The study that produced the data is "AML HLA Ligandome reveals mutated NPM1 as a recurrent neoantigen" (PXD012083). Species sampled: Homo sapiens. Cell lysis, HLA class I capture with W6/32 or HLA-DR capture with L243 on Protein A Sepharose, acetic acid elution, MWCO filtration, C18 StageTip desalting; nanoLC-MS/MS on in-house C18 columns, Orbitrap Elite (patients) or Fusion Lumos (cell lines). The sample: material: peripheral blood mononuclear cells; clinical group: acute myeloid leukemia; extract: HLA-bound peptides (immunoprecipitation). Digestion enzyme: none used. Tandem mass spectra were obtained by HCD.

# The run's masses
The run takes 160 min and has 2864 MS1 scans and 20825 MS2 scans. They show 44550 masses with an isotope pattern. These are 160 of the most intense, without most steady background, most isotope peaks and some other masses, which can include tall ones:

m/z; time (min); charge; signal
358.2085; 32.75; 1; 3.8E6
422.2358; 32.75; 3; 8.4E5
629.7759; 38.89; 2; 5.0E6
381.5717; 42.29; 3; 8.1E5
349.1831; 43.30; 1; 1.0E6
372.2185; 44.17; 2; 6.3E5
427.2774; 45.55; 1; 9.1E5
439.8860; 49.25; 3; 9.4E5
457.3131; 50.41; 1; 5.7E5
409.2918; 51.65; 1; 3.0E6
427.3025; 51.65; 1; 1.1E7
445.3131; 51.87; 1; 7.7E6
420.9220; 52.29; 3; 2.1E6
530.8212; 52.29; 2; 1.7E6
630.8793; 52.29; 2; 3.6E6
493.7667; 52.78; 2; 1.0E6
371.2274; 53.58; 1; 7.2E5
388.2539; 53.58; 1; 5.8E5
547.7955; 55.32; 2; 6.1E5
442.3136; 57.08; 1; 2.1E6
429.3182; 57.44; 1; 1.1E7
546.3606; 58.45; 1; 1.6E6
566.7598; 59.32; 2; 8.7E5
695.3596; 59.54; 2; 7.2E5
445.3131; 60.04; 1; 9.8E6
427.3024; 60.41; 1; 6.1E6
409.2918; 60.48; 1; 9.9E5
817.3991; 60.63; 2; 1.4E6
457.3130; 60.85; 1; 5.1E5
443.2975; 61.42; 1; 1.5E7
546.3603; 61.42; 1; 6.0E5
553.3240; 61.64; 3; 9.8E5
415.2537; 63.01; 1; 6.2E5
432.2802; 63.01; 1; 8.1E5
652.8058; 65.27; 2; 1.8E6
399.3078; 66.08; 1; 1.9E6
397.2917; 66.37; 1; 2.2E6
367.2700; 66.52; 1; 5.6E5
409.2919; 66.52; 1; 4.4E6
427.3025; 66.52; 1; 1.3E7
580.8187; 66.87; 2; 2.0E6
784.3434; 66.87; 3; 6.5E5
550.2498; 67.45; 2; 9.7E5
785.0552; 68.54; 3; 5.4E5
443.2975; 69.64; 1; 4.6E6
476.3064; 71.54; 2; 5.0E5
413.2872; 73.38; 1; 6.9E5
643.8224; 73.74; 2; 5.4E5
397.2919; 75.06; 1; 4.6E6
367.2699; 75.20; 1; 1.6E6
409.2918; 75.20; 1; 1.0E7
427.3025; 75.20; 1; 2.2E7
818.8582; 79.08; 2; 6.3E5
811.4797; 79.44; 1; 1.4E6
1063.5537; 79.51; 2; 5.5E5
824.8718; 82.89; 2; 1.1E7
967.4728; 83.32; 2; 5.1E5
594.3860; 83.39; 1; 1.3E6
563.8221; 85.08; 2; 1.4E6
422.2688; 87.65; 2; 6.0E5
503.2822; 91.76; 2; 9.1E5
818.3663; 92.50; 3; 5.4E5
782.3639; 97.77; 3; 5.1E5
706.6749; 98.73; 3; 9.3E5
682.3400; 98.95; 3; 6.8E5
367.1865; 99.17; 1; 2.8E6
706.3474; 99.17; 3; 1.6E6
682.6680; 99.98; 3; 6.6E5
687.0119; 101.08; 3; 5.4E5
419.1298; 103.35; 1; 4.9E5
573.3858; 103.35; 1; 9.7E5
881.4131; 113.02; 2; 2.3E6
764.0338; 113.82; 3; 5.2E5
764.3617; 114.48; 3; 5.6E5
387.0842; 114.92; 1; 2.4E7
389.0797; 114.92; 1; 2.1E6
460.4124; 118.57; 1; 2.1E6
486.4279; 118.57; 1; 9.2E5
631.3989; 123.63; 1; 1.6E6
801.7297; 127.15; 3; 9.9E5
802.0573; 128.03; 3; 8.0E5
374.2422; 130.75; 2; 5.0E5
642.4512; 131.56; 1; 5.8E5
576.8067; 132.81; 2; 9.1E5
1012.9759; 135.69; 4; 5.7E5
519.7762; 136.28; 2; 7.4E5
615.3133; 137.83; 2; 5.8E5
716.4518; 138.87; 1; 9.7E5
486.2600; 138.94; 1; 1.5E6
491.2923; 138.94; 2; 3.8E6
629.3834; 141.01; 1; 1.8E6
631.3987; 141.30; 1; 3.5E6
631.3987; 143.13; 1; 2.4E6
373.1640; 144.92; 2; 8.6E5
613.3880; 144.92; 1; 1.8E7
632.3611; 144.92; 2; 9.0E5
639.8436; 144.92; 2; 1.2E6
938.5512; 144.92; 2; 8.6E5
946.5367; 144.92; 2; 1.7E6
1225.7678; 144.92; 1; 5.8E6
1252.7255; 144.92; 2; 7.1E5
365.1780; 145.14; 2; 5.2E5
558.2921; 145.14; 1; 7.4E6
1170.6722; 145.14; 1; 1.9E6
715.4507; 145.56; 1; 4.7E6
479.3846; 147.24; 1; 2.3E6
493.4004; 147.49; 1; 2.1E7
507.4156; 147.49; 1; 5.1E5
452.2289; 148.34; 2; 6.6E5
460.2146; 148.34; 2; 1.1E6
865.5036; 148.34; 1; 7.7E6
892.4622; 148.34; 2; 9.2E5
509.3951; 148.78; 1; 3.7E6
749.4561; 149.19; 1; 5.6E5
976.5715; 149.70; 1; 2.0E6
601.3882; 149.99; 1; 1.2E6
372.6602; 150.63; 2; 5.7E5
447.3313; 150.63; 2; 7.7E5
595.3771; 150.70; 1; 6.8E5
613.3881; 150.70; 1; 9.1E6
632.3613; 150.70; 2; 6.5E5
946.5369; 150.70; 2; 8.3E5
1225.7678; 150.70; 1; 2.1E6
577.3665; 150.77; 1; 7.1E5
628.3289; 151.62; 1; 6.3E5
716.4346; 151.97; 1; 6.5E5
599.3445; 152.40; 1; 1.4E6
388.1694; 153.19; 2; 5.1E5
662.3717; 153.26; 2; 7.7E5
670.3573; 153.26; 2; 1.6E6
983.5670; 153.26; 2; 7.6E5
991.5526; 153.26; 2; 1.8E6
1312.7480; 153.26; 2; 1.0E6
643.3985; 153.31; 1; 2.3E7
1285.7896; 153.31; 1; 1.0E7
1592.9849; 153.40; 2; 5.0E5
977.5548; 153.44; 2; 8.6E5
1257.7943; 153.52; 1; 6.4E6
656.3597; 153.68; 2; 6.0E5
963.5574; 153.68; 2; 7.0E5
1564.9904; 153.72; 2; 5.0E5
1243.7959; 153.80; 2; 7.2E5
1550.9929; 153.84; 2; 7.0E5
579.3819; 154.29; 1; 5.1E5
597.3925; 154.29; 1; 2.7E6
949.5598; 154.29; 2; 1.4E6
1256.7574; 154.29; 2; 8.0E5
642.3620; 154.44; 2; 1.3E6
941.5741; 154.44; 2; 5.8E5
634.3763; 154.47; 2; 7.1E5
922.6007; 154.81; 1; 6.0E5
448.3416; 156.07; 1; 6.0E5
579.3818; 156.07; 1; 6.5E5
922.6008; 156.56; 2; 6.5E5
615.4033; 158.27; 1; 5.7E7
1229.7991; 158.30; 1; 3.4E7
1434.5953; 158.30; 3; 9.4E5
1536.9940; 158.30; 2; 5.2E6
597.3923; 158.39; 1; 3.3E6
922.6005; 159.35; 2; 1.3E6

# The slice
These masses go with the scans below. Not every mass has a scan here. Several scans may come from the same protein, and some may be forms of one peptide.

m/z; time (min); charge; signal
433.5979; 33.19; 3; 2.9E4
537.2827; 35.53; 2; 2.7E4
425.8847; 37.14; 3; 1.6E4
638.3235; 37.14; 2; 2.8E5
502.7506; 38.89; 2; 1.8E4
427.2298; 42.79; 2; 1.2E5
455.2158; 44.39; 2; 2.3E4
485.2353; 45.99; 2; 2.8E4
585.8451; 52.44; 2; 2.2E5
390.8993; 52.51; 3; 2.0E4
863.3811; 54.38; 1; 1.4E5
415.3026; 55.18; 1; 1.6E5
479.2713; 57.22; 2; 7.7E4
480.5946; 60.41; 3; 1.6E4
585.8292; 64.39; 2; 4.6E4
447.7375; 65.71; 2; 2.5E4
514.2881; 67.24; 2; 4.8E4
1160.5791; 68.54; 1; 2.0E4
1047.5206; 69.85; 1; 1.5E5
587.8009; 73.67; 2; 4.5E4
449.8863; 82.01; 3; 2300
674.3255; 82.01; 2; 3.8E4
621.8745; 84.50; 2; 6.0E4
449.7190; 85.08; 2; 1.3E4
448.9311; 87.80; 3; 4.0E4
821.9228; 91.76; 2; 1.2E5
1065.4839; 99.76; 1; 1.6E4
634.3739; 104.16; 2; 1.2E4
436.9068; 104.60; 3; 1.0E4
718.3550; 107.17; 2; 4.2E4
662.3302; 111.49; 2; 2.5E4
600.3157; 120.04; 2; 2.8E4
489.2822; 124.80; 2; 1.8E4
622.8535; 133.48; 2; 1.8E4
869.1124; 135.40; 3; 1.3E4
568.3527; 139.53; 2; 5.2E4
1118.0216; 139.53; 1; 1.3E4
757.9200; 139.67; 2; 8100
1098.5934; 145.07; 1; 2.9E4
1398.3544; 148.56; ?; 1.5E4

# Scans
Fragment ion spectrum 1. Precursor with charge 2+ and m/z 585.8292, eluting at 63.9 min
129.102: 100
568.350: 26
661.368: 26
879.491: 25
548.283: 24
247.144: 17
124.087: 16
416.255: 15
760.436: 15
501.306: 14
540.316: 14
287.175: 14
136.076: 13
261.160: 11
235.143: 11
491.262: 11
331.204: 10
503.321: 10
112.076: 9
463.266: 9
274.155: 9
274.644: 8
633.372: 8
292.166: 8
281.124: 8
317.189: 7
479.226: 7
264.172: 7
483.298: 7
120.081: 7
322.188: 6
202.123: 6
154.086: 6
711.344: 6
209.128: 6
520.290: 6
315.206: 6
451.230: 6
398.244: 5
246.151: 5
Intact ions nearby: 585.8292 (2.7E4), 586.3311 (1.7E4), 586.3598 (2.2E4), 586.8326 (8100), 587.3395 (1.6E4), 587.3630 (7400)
Peak annotations: immonium Y (136.076) | a2 (264.172) | b2-H2O (274.155) | b2 (292.166) | y5 (540.316) | y8 (879.491)
Candidates, best first:
1) KYPIEHGIIT	60%
2) other	40%
Protein: Actin, alpha cardiac muscle 1 (ACTC1, P68032) (or a close relative), if the peptide is right

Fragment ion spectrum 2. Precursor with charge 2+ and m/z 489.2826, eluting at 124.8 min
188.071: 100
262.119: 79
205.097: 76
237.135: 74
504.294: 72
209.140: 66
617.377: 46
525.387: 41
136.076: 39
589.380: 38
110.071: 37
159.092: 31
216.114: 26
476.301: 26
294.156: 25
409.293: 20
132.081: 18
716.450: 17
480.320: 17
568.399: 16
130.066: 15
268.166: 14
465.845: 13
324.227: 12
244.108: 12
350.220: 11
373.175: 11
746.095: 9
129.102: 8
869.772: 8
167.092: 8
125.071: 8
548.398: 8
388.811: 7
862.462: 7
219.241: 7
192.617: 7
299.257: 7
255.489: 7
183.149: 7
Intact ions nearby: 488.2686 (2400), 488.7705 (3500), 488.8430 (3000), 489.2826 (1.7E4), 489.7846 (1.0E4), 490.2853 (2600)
Peak annotations: immonium H (110.071) | immonium W (159.092) | y1 (205.097) | a2 (209.140) | b2 (237.135) | y2-H2O (244.108) | y2 (262.119) | int GPI (268.166) | b3 (294.156) | int PIL (324.227) | a5 (476.301) | int PILVG (480.320) | b5 (504.294) | a6 (589.380) | b6 (617.377) | b7 (716.450)
Candidates, best first:
1) HVGPILVGW	99%
Protein: Rho guanine nucleotide exchange factor 3 (ARHGEF3, Q9NR81)

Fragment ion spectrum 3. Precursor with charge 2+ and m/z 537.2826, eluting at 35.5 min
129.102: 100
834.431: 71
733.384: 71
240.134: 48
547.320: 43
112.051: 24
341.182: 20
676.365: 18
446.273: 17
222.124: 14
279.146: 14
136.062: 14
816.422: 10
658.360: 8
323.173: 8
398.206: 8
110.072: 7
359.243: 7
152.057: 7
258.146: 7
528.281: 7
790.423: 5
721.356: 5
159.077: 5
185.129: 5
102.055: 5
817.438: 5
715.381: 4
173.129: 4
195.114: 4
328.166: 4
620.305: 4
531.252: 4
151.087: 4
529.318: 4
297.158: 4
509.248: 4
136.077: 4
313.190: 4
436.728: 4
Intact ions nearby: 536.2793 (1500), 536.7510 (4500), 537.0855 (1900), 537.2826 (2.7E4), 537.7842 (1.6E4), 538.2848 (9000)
Peak annotations: immonium E (102.055) | int TG (159.077) | y2-H2O (185.129) | b2-H2O (222.124) | b2 (240.134) | a3 (313.190) | b3-H2O (323.173) | b3 (341.182) | y3 (359.243) | b4 (398.206) | y4 (446.273) | precursor-H2O^2 (528.281) | y5 (547.320) | y6-H2O (658.360) | y6 (676.365) | y7-H2O (715.381) | y7 (733.384) | y8-H2O (816.422) | y8 (834.431)
Candidates, best first:
1) [-17.0265]-QKTGETSRAL	99%
Protein: Activated RNA polymerase II transcriptional coactivator p15 (SUB1, P53999)

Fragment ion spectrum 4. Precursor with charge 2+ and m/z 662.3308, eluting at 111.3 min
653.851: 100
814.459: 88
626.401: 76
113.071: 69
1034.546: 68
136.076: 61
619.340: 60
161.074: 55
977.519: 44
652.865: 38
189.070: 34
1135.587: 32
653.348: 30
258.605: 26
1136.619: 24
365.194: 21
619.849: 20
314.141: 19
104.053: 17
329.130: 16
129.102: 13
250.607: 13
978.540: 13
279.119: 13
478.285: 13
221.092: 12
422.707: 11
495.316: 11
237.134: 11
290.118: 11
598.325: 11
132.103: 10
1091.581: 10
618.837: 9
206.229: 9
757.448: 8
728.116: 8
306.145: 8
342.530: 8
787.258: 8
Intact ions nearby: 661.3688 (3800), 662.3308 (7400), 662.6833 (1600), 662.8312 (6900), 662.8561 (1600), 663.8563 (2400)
Peak annotations: immonium M (104.053) | y1 (132.103) | immonium Y (136.076) | a2 (161.074) | b2 (189.070) | int GY (221.092) | b3 (290.118) | b4-H2O (329.130) | y5 (626.401) | y6 (757.448) | y7 (814.459) | y8 (977.519) | y9 (1034.546) | y10 (1135.587)
Candidates, best first:
1) GMTGYGMPRQIL	99%
Protein: Transgelin-2 (TAGLN2, P37802)

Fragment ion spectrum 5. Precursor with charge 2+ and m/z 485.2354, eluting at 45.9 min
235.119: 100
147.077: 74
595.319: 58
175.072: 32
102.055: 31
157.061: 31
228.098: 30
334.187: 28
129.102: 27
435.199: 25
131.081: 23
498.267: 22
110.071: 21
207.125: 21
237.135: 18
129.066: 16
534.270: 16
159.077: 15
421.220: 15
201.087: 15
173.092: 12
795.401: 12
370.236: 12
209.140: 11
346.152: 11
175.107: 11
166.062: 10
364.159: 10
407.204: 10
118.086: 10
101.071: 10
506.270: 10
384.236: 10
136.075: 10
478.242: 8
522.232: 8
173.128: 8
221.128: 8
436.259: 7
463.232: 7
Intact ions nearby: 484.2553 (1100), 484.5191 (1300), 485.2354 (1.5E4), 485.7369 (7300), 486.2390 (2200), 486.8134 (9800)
Peak annotations: immonium E (102.055) | immonium H (110.071) | y1 (118.086) | a2 (147.077) | b2-H2O (157.061) | b2 (175.072) | y2 (175.107) | b3-H2O (228.098) | int PHV (334.187) | int EPH-H2O (346.152) | int EPH (364.159) | int PHVS (421.220) | int AEPH (435.199) | int EPHV (463.232) | int PHVSG (478.242) | y5 (498.267) | y6 (595.319) | y8 (795.401)
Candidates, best first:
1) SSAEPHVSGV	99%
Protein: Transcription intermediary factor 1-beta (TRIM28, Q13263)

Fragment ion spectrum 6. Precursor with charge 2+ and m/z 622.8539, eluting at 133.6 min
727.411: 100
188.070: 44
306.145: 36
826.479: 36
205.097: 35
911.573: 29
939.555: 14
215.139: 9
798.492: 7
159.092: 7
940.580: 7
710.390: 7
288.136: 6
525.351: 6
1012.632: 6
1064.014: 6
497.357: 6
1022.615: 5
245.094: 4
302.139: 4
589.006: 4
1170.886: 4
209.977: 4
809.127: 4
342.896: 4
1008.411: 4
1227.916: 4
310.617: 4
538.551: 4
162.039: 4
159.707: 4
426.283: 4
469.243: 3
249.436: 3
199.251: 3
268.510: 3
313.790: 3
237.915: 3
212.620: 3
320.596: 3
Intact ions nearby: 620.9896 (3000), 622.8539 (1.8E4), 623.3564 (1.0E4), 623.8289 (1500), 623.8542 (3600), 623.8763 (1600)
Peak annotations: immonium W (159.092) | y1 (205.097) | int IT (215.139) | y2-H2O (288.136) | y2 (306.145) | b4 (426.283) | a5 (497.357) | b5 (525.351) | b7-NH3 (710.390) | b7 (727.411) | b8 (826.479) | a9 (911.573) | b9 (939.555)
Candidates, best first:
1) RVLGVSDVITW	99%
Protein: E3 ubiquitin-protein ligase DTX3L (DTX3L, Q8TDB6)

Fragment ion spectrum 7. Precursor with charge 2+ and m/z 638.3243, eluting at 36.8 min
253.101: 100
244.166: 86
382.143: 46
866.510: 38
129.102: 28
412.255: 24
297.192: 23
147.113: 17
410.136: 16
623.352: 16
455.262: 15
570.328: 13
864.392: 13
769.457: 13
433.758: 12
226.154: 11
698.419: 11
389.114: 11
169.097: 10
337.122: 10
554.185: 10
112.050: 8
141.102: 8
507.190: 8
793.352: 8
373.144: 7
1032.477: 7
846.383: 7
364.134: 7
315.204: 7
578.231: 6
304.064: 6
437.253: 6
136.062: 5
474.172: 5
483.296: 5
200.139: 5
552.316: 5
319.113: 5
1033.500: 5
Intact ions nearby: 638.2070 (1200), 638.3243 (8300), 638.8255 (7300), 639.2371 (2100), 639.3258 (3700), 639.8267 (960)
Peak annotations: b4 (483.296) | y4 (507.190) | b5-H2O (552.316) | b5 (570.328) | y5 (578.231) | b6 (698.419) | b7 (769.457) | y7 (793.352)
Candidates, best first:
1) KKEPSKAETEE	90%
Protein: Protein FAM171B (FAM171B, Q6P995)

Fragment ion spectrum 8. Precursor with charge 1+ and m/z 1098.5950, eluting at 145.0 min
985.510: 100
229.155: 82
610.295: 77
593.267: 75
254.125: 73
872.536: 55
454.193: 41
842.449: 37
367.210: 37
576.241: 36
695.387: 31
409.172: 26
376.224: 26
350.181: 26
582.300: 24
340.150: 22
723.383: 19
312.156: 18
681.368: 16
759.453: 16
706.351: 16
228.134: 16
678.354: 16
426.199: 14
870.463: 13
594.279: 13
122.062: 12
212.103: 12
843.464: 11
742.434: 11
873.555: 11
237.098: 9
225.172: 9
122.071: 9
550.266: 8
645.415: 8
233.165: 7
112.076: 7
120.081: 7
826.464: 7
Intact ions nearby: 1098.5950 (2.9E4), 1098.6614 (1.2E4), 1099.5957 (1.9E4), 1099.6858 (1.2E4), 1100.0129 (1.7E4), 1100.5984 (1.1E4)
Peak annotations: immonium F (120.081) | int LN (228.134) | y2 (229.155) | a3 (312.156) | b3 (340.150) | y3 (376.224) | a4 (426.199) | b4 (454.193) | a5 (582.300) | b5-NH3 (593.267) | b5 (610.295) | y5 (645.415) | a6 (695.387) | b6-NH3 (706.351) | b6 (723.383) | y6 (759.453) | y7 (872.536)
Candidates, best first:
1) [-17.0265]-QDLNRIFPL	99%
Protein: Serglycin (SRGN, P10124)

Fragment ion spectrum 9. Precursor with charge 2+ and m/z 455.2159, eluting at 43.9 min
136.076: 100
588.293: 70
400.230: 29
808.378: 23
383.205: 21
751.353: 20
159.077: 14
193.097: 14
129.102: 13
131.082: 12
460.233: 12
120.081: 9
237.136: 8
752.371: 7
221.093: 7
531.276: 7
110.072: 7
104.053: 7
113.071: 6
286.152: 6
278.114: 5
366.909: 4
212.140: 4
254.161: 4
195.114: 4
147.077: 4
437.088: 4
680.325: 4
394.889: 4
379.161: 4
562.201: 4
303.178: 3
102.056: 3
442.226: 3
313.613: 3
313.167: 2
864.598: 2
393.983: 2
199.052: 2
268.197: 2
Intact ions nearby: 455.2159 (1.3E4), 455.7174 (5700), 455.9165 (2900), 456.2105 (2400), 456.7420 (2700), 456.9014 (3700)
Peak annotations: immonium M (104.053) | a2 (131.082) | immonium Y (136.076) | y1 (147.077) | b2 (159.077) | int GY-CO (193.097) | int GY (221.093) | int PR (254.161) | int GYG (278.114) | y2-NH3 (286.152) | y2 (303.178) | b4 (379.161) | y3-NH3 (383.205) | y3 (400.230) | int GMPR (442.226) | y4 (531.276) | y5 (588.293) | y6 (751.353) | y7 (808.378)
Candidates, best first:
1) TGYGMPRQ	99%
Protein: Transgelin-2 (TAGLN2, P37802) (or a close relative)

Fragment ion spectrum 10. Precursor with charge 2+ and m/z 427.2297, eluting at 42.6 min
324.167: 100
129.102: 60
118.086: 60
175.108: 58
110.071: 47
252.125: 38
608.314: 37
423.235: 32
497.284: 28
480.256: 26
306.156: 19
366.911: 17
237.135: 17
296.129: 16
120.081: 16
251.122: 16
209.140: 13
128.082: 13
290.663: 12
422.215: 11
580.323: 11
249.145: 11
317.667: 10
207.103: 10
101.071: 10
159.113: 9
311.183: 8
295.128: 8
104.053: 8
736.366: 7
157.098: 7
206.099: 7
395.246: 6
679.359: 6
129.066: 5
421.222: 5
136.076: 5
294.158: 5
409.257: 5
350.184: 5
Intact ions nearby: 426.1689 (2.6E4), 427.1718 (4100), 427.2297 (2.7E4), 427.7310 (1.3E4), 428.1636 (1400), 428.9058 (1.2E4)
Peak annotations: immonium Q (101.071) | immonium H (110.071) | y1 (118.086) | int AG (129.066) | y2-H2O (157.098) | a2 (159.113) | y2 (175.108) | int VH-CO (209.140) | int VH (237.135) | int HVG (294.158) | b3-H2O (306.156) | b3 (324.167) | int HVGQ (422.215) | b4 (423.235) | b5 (480.256) | a6 (580.323) | b6 (608.314) | b7 (679.359)
Candidates, best first:
1) SVHVGQAGV	99%
Protein: Tubulin alpha-4A chain (TUBA4A, P68366) (or a close relative)

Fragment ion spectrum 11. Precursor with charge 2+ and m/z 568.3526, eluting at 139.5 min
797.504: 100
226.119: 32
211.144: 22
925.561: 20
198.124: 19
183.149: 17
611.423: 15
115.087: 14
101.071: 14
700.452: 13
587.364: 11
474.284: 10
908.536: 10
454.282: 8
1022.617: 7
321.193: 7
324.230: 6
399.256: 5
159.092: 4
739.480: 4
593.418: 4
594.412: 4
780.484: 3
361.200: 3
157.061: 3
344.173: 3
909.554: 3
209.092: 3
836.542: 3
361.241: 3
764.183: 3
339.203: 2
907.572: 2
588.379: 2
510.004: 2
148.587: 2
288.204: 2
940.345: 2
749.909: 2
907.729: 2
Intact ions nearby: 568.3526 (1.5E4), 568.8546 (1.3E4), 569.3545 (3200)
Peak annotations: immonium Q (101.071) | immonium W (159.092) | a2 (183.149) | int PQ-CO (198.124) | b2 (211.144) | int PQ (226.119) | b3-H2O (321.193) | int PLI (324.230) | b3 (339.203) | y2-NH3 (344.173) | y2 (361.200) | y6^2 (399.256) | y3 (474.284) | y4 (587.364) | int PLILR (593.418) | y5 (700.452) | y6-NH3 (780.484) | y6 (797.504) | y7-NH3 (908.536) | y7 (925.561) | y8 (1022.617)
Candidates, best first:
1) LPQPLILRW	99%
Protein: HLA class I histocompatibility antigen, alpha chain F (HLA-F, P30511)

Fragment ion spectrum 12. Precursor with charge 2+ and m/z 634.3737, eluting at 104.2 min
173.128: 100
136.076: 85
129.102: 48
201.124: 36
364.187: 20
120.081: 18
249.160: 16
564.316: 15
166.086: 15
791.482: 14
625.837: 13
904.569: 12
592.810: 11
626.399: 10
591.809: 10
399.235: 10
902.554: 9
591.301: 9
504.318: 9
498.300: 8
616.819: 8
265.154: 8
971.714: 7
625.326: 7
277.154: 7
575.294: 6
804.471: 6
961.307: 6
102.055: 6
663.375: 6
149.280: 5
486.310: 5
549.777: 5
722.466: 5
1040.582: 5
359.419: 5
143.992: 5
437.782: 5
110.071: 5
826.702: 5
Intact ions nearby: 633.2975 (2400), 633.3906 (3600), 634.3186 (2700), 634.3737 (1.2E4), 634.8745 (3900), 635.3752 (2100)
Peak annotations: immonium F (120.081) | immonium Y (136.076) | y1 (166.086) | a2 (173.128) | b2 (201.124) | int LY-CO (249.160) | y2 (265.154) | int LY (277.154) | b3 (364.187) | int VKGN (399.235) | int YLKV (504.318) | y5 (564.316) | y6 (663.375) | y7 (791.482) | y8 (904.569)
Candidates, best first:
1) SLYLKVKGNVF	99%
Protein: Large ribosomal subunit protein eL19 (RPL19, P84098)

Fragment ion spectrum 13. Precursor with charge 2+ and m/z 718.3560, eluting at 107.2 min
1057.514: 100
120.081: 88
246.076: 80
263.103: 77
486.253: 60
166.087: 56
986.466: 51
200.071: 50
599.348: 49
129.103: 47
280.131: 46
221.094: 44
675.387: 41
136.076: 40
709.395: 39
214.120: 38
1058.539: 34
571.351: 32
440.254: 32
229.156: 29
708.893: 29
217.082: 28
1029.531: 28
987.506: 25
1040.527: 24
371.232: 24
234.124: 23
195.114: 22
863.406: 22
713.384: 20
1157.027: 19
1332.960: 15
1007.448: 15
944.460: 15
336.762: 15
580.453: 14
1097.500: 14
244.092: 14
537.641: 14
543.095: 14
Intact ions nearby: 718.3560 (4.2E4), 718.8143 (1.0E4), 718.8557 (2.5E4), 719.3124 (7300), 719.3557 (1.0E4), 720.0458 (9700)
Peak annotations: immonium F (120.081) | y1 (166.087) | int DGA (244.092) | y2-NH3 (263.103) | y2 (280.131) | b3 (371.232) | b4 (486.253) | a5 (571.351) | b5 (599.348) | b6 (713.384) | b9 (986.466) | a10 (1029.531) | b10 (1057.514)
Candidates, best first:
1) KELDINTDGAVNF	99%
Protein: Protein S100-A8 (S100A8, P05109)

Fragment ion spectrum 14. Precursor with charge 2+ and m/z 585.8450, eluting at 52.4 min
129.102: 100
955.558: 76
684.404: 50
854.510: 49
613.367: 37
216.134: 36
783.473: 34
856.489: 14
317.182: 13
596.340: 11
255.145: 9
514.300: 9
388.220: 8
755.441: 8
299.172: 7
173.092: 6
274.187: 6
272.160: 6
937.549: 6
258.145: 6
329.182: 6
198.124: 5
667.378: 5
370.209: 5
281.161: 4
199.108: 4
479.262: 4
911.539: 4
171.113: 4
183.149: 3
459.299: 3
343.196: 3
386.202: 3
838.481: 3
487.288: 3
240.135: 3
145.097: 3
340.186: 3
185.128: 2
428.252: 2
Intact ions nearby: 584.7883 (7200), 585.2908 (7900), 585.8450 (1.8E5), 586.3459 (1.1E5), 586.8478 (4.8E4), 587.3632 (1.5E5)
Peak annotations: int TA-CO (145.097) | int AV (171.113) | int TA (173.092) | b2-H2O (198.124) | b2-NH3 (199.108) | b2 (216.134) | int TAV (272.160) | y2 (274.187) | b3-H2O (299.172) | b3 (317.182) | int PIE (340.186) | int TAVA (343.196) | b4-H2O (370.209) | y3-NH3 (386.202) | b4 (388.220) | b5 (487.288) | y5-NH3 (596.340) | y5 (613.367) | y6-NH3 (667.378) | y6 (684.404) | y7 (783.473) | y8 (854.510) | y9-H2O (937.549) | y9 (955.558)
Candidates, best first:
1) SKTAVAPIERV	99%
Protein: ADP/ATP translocase 2 (SLC25A5, P05141) (or a close relative)

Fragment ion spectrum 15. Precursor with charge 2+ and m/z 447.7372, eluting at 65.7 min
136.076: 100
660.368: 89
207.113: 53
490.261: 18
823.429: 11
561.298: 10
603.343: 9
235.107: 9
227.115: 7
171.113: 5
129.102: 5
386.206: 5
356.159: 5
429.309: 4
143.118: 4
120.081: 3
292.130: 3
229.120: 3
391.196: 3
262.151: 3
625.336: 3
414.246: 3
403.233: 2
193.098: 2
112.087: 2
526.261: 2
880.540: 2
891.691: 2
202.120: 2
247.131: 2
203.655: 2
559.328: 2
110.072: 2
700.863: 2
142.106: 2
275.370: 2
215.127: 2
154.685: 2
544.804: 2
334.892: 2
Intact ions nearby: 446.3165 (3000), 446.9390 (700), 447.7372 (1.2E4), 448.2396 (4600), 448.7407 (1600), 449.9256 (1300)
Peak annotations: immonium R-NH3 (112.087) | immonium Y (136.076) | int GL-CO (143.118) | int GL (171.113) | a2 (207.113) | y2-H2O (229.120) | b2 (235.107) | y2 (247.131) | b3 (292.130) | y3-NH3 (386.206) | y3 (403.233) | int GLSR (414.246) | y4 (490.261) | y5 (603.343) | y6 (660.368) | y7 (823.429)
Candidates, best first:
1) AYGLSREV	99%
Protein: Transgelin-2 (TAGLN2, P37802)

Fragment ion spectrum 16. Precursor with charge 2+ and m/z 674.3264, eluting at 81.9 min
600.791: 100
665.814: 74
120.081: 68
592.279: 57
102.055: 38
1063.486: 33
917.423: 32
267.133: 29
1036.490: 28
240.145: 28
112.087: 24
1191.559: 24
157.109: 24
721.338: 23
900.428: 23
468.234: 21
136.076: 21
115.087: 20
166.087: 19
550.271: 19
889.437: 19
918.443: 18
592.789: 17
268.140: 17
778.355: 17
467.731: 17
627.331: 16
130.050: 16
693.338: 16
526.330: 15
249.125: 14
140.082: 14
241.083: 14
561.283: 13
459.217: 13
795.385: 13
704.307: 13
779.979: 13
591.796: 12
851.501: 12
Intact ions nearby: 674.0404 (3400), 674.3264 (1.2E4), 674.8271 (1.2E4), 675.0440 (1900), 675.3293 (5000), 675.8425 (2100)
Peak annotations: immonium E (102.055) | immonium R-NH3 (112.087) | immonium F (120.081) | immonium Y (136.076) | y1 (166.087) | y2-H2O (249.125) | y2 (267.133) | b2-NH3 (268.140) | b8-NH3^2 (459.217) | b8^2 (467.731) | b10^2 (591.796) | b5 (592.279) | y5 (627.331) | precursor-NH3^2 (665.814) | a6 (693.338) | b6-NH3 (704.307) | b6 (721.338) | b7 (778.355) | y8 (900.428) | b8-NH3 (917.423) | y9 (1063.486) | y10 (1191.559)
Candidates, best first:
1) RQYGSEGRFTF	99%
Protein: Transmembrane emp24 domain-containing protein 4 (TMED4, Q7Z7H5) (or a close relative)

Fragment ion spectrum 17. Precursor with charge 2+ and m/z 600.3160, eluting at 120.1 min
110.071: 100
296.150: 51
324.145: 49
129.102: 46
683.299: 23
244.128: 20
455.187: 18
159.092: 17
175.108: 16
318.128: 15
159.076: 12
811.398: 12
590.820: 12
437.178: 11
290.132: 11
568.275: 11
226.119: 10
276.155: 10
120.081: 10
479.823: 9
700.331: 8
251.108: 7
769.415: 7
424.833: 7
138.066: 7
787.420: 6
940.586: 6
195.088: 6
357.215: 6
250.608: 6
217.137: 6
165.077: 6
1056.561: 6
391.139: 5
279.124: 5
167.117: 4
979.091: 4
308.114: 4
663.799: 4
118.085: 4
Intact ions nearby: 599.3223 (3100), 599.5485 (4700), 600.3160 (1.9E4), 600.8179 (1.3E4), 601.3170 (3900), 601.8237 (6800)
Peak annotations: immonium H (110.071) | y1 (118.085) | int TG (159.076) | immonium W (159.092) | y2 (175.108) | int DK (244.128) | y3 (276.155) | int WM-CO (290.132) | a2 (296.150) | int WM (318.128) | b2 (324.145) | int LDK (357.215) | b3-H2O (437.178) | b3 (455.187) | b4 (568.275) | b5 (683.299) | b6 (811.398)
Candidates, best first:
1) HWMLDKLTGV	99%
Protein: Small ribosomal subunit protein eS4, X isoform (RPS4X, P62701) (or a close relative)

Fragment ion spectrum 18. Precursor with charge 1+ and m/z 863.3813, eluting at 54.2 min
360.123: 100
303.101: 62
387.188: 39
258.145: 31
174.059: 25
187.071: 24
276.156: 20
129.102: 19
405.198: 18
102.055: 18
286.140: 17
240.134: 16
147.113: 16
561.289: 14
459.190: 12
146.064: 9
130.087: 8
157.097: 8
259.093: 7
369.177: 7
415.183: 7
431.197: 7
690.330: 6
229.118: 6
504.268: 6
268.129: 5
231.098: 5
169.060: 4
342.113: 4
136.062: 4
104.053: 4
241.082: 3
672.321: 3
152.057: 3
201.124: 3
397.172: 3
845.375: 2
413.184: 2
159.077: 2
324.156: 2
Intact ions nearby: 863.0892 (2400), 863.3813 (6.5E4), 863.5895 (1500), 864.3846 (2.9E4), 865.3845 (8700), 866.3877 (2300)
Peak annotations: immonium E (102.055) | immonium M (104.053) | a1 (146.064) | int EG-CO (159.077) | int EG-H2O (169.060) | b1 (174.059) | int EG (187.071) | int LS (201.124) | int GLS-H2O (240.134) | int GLS (258.145) | y3-H2O (286.140) | b2 (303.101) | b3 (360.123) | int EGLS (387.188) | y5 (504.268) | y6 (561.289) | y7-H2O (672.321) | y7 (690.330) | precursor-H2O (845.375)
Candidates, best first:
1) [+42.0106]-MEGLSDVA	75%
2) other	25%
Protein: StAR-related lipid transfer protein 4 (STARD4, Q96DR4), if the peptide is right

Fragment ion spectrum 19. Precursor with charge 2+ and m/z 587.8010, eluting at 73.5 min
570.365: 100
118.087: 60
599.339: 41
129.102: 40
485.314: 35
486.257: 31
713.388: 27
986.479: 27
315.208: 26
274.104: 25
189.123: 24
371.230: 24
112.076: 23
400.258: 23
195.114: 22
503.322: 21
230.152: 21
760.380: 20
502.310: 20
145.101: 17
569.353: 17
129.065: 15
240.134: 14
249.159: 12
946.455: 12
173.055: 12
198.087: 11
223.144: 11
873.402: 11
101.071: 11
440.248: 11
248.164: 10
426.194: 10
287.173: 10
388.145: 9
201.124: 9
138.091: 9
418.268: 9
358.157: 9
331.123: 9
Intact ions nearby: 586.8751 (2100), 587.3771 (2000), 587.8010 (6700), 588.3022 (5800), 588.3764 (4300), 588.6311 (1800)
Compared with scan 13, the neutral mass is about 261.11 Da lighter. The peaks in common include scan 13's b3, b4, b5, b6 and b9.
Peak annotations: y1 (118.087) | y2 (189.123) | a2 (230.152) | b2-H2O (240.134) | int TDG (274.104) | int NTD (331.123) | b3 (371.230) | int NTDG (388.145) | b4 (486.257) | b5 (599.339) | b6 (713.388) | b9 (986.479)
Candidates, best first:
1) KELDINTDGAV	99%
Protein: Protein S100-A8 (S100A8, P05109)

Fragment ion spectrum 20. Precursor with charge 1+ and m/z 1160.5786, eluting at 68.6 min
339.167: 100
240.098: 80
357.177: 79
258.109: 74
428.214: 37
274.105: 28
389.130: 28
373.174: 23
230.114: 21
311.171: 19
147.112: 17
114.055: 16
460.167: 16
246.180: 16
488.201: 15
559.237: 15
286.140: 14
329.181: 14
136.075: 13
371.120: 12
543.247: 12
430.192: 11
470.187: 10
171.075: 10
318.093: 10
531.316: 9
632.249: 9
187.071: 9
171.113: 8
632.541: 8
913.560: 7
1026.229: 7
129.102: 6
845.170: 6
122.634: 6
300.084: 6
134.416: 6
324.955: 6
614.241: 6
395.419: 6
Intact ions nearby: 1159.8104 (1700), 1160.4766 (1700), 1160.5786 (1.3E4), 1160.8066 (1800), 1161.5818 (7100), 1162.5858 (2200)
Peak annotations: b1 (114.055) | y1-H2O (129.102) | y1 (147.112) | b2 (171.075) | a3 (230.114) | y2 (246.180) | b3 (258.109) | int ADS (274.105) | int VAD (286.140) | int DSD-H2O (300.084) | int DSD (318.093) | a4 (329.181) | b4 (357.177) | int SVAD (373.174) | int ADSD (389.130) | b5 (428.214) | y5 (531.316) | b6 (543.247)
Candidates, best first:
1) [+42.0106]-AGSVADSDAVVK	99%
Protein: Galectin-related protein (LGALSL, Q3ZCW2)

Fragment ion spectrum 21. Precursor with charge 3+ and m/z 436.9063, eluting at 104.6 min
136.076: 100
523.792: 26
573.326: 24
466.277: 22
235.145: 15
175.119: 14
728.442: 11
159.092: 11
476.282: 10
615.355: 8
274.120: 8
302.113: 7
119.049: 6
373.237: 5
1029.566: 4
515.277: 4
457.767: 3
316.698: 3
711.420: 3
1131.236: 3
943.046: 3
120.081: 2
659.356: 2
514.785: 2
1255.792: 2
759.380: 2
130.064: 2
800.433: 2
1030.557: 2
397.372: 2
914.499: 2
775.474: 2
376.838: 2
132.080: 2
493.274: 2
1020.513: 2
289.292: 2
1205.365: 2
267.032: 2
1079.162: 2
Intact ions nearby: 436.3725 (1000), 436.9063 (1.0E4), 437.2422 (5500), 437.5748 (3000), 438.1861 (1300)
Peak annotations: immonium Y (136.076) | immonium W (159.092) | y1 (175.119) | a2 (235.145) | int DW-CO (274.120) | int DW (302.113) | y5^2 (316.698) | y6^2 (373.237) | y7-NH3^2 (457.767) | y7^2 (466.277) | y4 (476.282) | y8-H2O^2 (514.785) | y8-NH3^2 (515.277) | y8^2 (523.792) | y9^2 (573.326) | y5-NH3 (615.355) | y6-NH3 (728.442)
Candidates, best first:
1) YVDWIRSTLR	99%
Protein: Myeloblastin (PRTN3, P24158)

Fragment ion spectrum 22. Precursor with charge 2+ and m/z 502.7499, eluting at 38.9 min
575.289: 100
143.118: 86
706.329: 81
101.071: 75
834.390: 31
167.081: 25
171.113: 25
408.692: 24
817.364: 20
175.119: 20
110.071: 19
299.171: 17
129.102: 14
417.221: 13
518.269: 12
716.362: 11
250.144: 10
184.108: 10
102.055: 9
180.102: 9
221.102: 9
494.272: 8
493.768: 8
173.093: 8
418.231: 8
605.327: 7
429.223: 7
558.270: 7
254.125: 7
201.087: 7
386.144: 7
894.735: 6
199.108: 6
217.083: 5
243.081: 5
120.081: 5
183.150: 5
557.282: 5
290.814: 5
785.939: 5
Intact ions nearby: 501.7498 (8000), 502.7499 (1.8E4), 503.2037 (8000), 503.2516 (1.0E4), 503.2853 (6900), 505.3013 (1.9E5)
Peak annotations: immonium Q (101.071) | a2 (143.118) | b2 (171.113) | b3 (299.171) | y8-H2O^2 (408.692) | y4 (417.221) | int GTNR (429.223) | y5 (518.269) | y6-H2O (557.282) | y6 (575.289) | y7 (706.329) | y8-NH3 (817.364) | y8 (834.390)
Candidates, best first:
1) GLQMGTNRGA	99%
Protein: Transgelin-2 (TAGLN2, P37802)

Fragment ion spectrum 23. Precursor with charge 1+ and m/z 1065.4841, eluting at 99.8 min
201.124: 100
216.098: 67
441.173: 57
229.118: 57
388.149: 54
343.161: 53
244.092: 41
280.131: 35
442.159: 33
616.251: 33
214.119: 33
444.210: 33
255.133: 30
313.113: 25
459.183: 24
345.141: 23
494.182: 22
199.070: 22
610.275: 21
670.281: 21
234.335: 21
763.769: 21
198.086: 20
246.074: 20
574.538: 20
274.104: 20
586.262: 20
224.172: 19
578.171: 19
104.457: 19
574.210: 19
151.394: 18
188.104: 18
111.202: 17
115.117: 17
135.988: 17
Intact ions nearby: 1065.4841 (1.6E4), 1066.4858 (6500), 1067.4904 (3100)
Compared with scan 13, this peptide measures about 370.22 Da lighter. The peaks in common include that scan's y2. Moved by the same mass: scan 13's b6 to 343.161 (b3 here), b9 to 616.251 (b6 here).
Peak annotations: a2 (201.124) | b2 (229.118) | int DGA (244.092) | int TDG (274.104) | y2 (280.131) | b3 (343.161) | int TDGA (345.141) | int NTDG (388.149) | b4 (444.210) | b6 (616.251)
Candidates, best first:
1) DINTDGAVNF	90%
Protein: Protein S100-A8 (S100A8, P05109)

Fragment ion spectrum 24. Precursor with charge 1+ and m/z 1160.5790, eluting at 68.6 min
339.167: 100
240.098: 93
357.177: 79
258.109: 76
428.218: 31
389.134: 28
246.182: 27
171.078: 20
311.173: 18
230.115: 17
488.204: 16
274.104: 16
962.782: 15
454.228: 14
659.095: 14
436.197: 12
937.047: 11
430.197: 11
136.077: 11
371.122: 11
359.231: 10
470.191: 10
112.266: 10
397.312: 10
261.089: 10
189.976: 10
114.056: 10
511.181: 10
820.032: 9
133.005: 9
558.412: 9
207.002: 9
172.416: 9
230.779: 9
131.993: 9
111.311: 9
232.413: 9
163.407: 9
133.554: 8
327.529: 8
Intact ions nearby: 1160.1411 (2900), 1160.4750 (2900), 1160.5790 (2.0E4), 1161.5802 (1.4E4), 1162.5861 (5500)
The same precursor as scan 20 and at about the same time. Recurring here: that scan's b1, b2, b3, b4, b5 and y2.
Peak annotations: b1 (114.056) | b2 (171.078) | a3 (230.115) | y2 (246.182) | b3 (258.109) | int ADS (274.104) | b4 (357.177) | int ADSD (389.134) | b5 (428.218)
Candidates, best first:
1) [+42.0106]-AGSVADSDAVVK	99%
Protein: Galectin-related protein (LGALSL, Q3ZCW2)

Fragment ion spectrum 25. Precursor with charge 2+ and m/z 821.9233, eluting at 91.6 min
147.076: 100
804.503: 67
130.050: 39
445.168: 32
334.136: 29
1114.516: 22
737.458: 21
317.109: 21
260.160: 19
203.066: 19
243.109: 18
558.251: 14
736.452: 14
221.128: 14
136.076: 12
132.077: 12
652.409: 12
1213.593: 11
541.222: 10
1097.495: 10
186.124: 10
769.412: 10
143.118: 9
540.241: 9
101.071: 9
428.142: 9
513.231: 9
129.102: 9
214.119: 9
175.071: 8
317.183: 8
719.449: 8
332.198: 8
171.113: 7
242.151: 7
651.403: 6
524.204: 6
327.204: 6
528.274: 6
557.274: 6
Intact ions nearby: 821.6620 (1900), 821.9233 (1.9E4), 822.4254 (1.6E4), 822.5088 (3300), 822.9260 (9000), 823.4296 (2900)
Peak annotations: immonium Q (101.071) | y1-NH3 (130.050) | int IG-CO (143.118) | y1 (147.076) | int IG (171.113) | a2 (175.071) | int GK (186.124) | b2 (203.066) | int NV (214.119) | y2-H2O (242.151) | int NQ (243.109) | y2 (260.160) | b3 (317.109) | y3 (317.183) | int NVI (327.204) | b4-NH3 (428.142) | b4 (445.168) | b5-H2O (540.241) | b5-NH3 (541.222) | b5 (558.251) | b10-NH3 (1097.495) | b10 (1114.516)
Candidates, best first:
1) SDNQLQEGKNVIGLQ	99%
Protein: Transgelin-2 (TAGLN2, P37802)

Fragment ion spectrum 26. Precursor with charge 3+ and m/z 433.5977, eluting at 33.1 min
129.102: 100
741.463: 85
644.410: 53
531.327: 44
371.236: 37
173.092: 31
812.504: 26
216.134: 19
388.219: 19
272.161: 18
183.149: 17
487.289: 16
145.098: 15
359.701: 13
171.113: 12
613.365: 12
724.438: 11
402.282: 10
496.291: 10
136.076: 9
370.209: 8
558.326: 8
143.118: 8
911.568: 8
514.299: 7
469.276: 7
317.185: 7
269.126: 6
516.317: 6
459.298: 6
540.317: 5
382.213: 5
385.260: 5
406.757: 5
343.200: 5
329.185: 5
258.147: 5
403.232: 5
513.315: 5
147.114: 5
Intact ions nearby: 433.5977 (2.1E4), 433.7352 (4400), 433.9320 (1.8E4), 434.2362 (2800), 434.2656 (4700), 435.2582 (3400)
Compared with scan 14, the neutral mass is about 128.10 Da heavier. Recurring here: that scan's b2, b3, b4 and b5. Moved by the same mass: that scan's y2 to 402.282 (y3 here), y5 to 741.463 (y6 here), y6 to 812.504 (y7 here), y7 to 911.568 (y8 here).
Peak annotations: y1-H2O (129.102) | int AV-CO (143.118) | int TA-CO (145.098) | y1 (147.114) | int AV (171.113) | int TA (173.092) | b2 (216.134) | int TAV (272.161) | b3 (317.185) | int TAVA (343.200) | b4-H2O (370.209) | y6^2 (371.236) | y3-NH3 (385.260) | b4 (388.219) | y3 (402.282) | y7^2 (406.757) | a5 (459.298) | b5-H2O (469.276) | b5 (487.289) | int PIER (496.291) | y4-H2O (513.315) | y4-NH3 (514.299) | y4 (531.327) | b6-H2O (540.317) | b6 (558.326) | y5 (644.410) | y6-NH3 (724.438) | y6 (741.463) | y7 (812.504) | y8 (911.568)
Candidates, best first:
1) SKTAVAPIERVK	99%
Protein: ADP/ATP translocase 2 (SLC25A5, P05141) (or a close relative)

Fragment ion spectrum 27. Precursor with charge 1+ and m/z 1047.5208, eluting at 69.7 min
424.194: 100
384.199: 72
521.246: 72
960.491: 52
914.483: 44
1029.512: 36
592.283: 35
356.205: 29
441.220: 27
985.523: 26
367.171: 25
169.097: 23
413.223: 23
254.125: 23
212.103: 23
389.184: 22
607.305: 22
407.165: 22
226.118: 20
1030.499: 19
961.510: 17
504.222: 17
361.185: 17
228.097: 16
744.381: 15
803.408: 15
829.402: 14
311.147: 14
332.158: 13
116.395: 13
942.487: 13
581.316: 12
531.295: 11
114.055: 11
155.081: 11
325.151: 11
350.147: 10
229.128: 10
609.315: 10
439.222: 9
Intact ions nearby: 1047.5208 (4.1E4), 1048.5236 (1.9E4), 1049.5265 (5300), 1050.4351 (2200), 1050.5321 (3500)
Peak annotations: b1 (114.055) | int GP (155.081) | int PA (169.097) | int GPA (226.118) | b2 (228.097) | int PAY (332.158) | a3 (356.205) | b3 (384.199) | int GPAY (389.184) | a4 (413.223) | y4 (439.222) | b4 (441.220) | b5-NH3 (521.246) | a6 (581.316) | b6-NH3 (592.283) | y6 (607.305) | b6 (609.315) | y8-NH3 (803.408) | b8 (829.402) | a9 (914.483) | b9 (942.487) | precursor-H2O (1029.512) | precursor-NH3 (1030.499)
Candidates, best first:
1) [+42.0106]-ANRGPAYGLS	99%
Protein: Transgelin-2 (TAGLN2, P37802)

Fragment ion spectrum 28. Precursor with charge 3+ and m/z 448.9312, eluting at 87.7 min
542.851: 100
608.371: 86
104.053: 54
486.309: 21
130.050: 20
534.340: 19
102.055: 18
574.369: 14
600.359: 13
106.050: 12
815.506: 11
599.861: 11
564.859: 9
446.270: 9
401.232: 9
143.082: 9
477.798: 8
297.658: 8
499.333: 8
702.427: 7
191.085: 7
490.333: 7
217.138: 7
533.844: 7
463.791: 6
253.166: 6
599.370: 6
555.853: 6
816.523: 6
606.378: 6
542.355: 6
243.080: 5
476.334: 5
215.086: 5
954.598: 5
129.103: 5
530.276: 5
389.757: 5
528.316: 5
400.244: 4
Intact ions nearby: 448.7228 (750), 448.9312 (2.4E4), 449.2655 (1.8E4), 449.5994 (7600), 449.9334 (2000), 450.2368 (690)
Peak annotations: a1 (102.055) | immonium M (104.053) | y1 (106.050) | b1 (130.050) | b2-H2O (243.080) | int MLR (401.232) | y4 (446.270) | y8-NH3^2 (477.798) | y8^2 (486.309) | b8^2 (528.316) | b4 (530.276) | y9-H2O^2 (533.844) | y9-NH3^2 (534.340) | y9^2 (542.851) | y5 (574.369) | y10-H2O^2 (599.370) | y10-NH3^2 (599.861) | y10-NH3^2 M+1 (600.359) | y10^2 (608.371) | y6 (702.427) | y7 (815.506)
Candidates, best first:
1) [+42.0106]-SMLRLQKRLAS	99%
Protein: Large ribosomal subunit protein eL19 (RPL19, P84098)

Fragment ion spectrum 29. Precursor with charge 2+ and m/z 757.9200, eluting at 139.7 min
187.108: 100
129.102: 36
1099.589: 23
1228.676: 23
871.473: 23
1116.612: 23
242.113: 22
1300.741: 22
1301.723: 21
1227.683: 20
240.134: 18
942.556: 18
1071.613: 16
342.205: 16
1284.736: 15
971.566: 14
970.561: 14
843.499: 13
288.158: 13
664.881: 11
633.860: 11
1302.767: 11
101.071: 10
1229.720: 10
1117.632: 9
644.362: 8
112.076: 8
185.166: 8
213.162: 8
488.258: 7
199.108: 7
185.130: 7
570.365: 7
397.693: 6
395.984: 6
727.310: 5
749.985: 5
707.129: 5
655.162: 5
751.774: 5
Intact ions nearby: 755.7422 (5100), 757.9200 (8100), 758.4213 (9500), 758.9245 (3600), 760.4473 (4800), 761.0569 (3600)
Peak annotations: immonium Q (101.071) | y2 (187.108) | b2 (242.113) | y3 (288.158) | int LVE (342.205) | b4 (488.258) | b5 (644.362) | b11^2 (664.881) | b7 (871.473) | a8 (942.556) | b8 (970.561) | b8 M+1 (971.566) | b9 (1099.589) | b10 (1227.683) | b10 M+1 (1228.676)
Candidates, best first:
1) [+42.0106]-AQFVRNLVEKTPA	99%
Protein: ATP synthase F(0) complex subunit g, mitochondrial (ATP5MG, O75964)

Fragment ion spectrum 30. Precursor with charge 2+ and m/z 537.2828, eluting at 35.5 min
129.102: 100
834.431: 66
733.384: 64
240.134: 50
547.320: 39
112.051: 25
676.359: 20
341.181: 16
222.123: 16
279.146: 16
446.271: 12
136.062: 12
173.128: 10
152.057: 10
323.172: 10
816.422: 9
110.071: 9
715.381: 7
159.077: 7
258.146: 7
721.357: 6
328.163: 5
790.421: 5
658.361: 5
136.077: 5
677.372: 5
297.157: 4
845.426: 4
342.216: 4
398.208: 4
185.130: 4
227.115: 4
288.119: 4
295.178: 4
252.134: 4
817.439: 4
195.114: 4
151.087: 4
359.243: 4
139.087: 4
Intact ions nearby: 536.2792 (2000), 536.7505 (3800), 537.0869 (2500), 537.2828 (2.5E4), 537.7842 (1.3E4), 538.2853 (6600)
Same precursor as scan 3 and at about the same time. Recurring here: scan 3's b3, b4, y3, y4, y5, y6, y7 and y8.
Peak annotations: int TG (159.077) | y2-H2O (185.130) | b2-H2O (222.123) | b2 (240.134) | int TGE (288.119) | b3-H2O (323.172) | b3 (341.181) | y3-NH3 (342.216) | y3 (359.243) | b4 (398.208) | y4 (446.271) | y5 (547.320) | y6-H2O (658.361) | y6 (676.359) | y7-H2O (715.381) | y7 (733.384) | y8-H2O (816.422) | y8 (834.431)
Candidates, best first:
1) [-17.0265]-QKTGETSRAL	99%
Protein: Activated RNA polymerase II transcriptional coactivator p15 (SUB1, P53999)

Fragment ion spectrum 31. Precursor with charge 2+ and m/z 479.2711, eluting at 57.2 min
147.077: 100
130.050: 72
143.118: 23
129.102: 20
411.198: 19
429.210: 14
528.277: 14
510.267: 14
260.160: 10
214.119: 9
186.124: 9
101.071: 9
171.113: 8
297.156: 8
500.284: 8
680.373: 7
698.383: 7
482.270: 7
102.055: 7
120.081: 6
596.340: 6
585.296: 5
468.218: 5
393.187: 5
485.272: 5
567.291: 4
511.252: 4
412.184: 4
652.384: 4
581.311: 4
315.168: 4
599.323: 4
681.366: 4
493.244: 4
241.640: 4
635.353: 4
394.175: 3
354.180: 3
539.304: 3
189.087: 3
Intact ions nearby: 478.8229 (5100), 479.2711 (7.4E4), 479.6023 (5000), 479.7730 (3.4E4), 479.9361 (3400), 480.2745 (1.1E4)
Against scan 25, the neutral mass is about 685.30 Da lighter. The peaks in common include scan 25's y1 and y2. Moved by the same mass: scan 25's b10 to 429.210 (b4 here).
Peak annotations: immonium Q (101.071) | a1 (102.055) | y1-NH3 (130.050) | int IG-CO (143.118) | y1 (147.077) | int IG (171.113) | int GK (186.124) | int NV (214.119) | y2 (260.160) | b3-H2O (297.156) | b3 (315.168) | b4-H2O (411.198) | b4-NH3 (412.184) | b4 (429.210) | a5 (500.284) | b5-H2O (510.267) | b5-NH3 (511.252) | b5 (528.277) | b7-H2O (680.373) | b7 (698.383)
Candidates, best first:
1) EGKNVIGLQ	95%
Protein: Transgelin-2 (TAGLN2, P37802)

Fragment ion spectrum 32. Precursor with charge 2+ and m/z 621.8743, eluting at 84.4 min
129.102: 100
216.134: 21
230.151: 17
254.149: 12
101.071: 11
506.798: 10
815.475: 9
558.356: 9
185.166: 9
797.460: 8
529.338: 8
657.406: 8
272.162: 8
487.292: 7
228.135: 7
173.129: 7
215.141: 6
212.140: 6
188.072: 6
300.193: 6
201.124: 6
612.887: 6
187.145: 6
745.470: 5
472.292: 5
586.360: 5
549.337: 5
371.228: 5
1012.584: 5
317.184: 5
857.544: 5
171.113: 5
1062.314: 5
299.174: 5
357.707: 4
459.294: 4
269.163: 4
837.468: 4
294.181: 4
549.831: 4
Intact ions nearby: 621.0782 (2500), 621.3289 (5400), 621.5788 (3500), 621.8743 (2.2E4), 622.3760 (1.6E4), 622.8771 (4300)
Peak annotations: y1-H2O (129.102) | b2-H2O (212.140) | b2 (230.151) | y4 (459.294) | b5 (558.356)
Candidates, best first:
1) KTLSKEPSKPK	45%
2) other	55%
Protein: Neurofilament heavy polypeptide (NEFH, P12036), if the peptide is right

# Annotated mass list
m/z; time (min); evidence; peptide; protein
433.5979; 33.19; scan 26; SKTAVAPIERVK; SLC25A5 (or a close relative)
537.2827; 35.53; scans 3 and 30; [-17.0265]-QKTGETSRAL; SUB1
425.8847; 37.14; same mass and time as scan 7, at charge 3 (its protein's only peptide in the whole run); KKEPSKAETEE; FAM171B (rests on one peptide)
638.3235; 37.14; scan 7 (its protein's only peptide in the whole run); KKEPSKAETEE; FAM171B (rests on one peptide)
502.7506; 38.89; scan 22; GLQMGTNRGA; TAGLN2
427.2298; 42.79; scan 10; SVHVGQAGV; TUBA4A (or a close relative)
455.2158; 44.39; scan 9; TGYGMPRQ; TAGLN2 (or a close relative)
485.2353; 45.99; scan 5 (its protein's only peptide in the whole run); SSAEPHVSGV; TRIM28 (rests on one peptide)
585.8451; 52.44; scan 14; SKTAVAPIERV; SLC25A5 (or a close relative)
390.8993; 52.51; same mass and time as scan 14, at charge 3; SKTAVAPIERV; SLC25A5 (or a close relative)
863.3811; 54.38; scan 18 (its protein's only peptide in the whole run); [+42.0106]-MEGLSDVA (uncertain); STARD4, if the peptide is right (rests on one peptide)
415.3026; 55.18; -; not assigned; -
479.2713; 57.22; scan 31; EGKNVIGLQ; TAGLN2
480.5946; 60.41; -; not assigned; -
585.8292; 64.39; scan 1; KYPIEHGIIT (uncertain); ACTC1 (or a close relative), if the peptide is right
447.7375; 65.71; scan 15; AYGLSREV; TAGLN2
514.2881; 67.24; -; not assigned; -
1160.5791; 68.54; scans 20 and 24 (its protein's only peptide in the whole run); [+42.0106]-AGSVADSDAVVK; LGALSL (rests on one peptide)
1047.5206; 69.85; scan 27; [+42.0106]-ANRGPAYGLS; TAGLN2
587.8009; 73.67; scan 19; KELDINTDGAV; S100A8
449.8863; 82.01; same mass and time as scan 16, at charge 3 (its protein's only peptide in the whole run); RQYGSEGRFTF; TMED4 (or a close relative) (rests on one peptide)
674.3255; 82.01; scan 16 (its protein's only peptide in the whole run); RQYGSEGRFTF; TMED4 (or a close relative) (rests on one peptide)
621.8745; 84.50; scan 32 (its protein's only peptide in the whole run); KTLSKEPSKPK (only a guess); NEFH, if the peptide is right (rests on one peptide)
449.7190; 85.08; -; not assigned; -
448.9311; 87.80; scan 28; [+42.0106]-SMLRLQKRLAS; RPL19
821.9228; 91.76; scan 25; SDNQLQEGKNVIGLQ; TAGLN2
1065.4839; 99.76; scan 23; DINTDGAVNF; S100A8
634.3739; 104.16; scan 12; SLYLKVKGNVF; RPL19
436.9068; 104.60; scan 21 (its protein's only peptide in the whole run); YVDWIRSTLR; PRTN3 (rests on one peptide)
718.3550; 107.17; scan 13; KELDINTDGAVNF; S100A8
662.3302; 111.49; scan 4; GMTGYGMPRQIL; TAGLN2
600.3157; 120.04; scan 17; HWMLDKLTGV; RPS4X (or a close relative)
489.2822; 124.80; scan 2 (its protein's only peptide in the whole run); HVGPILVGW; ARHGEF3 (rests on one peptide)
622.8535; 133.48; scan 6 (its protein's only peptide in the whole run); RVLGVSDVITW; DTX3L (rests on one peptide)
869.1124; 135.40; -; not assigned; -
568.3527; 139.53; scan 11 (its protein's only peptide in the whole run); LPQPLILRW; HLA-F (rests on one peptide)
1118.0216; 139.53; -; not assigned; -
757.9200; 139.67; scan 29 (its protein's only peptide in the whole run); [+42.0106]-AQFVRNLVEKTPA; ATP5MG (rests on one peptide)
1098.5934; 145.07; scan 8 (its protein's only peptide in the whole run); [-17.0265]-QDLNRIFPL; SRGN (rests on one peptide)
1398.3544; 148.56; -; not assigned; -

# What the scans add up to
- Scans 4, 9, 15, 22, 25, 27 and 31: 7 peptides of Transgelin-2 (TAGLN2, P37802). These scans cover residues 2-14, 163-184 and 188-199 of its 199 residues. 1 of the peptides could also come from a close relative.
- Scans 12 and 28: 2 peptides of Large ribosomal subunit protein eL19 (RPL19, P84098). These scans cover residues 2-12 and 122-132 of its 196 residues.
- Scans 13, 19 and 23: 3 peptides of Protein S100-A8 (S100A8, P05109). These scans cover residues 56-68 of its 93 residues.
- Scans 14 and 26: 2 peptides of ADP/ATP translocase 2 (SLC25A5, P05141). These scans cover residues 22-33 of its 298 residues. Each could also come from a close relative.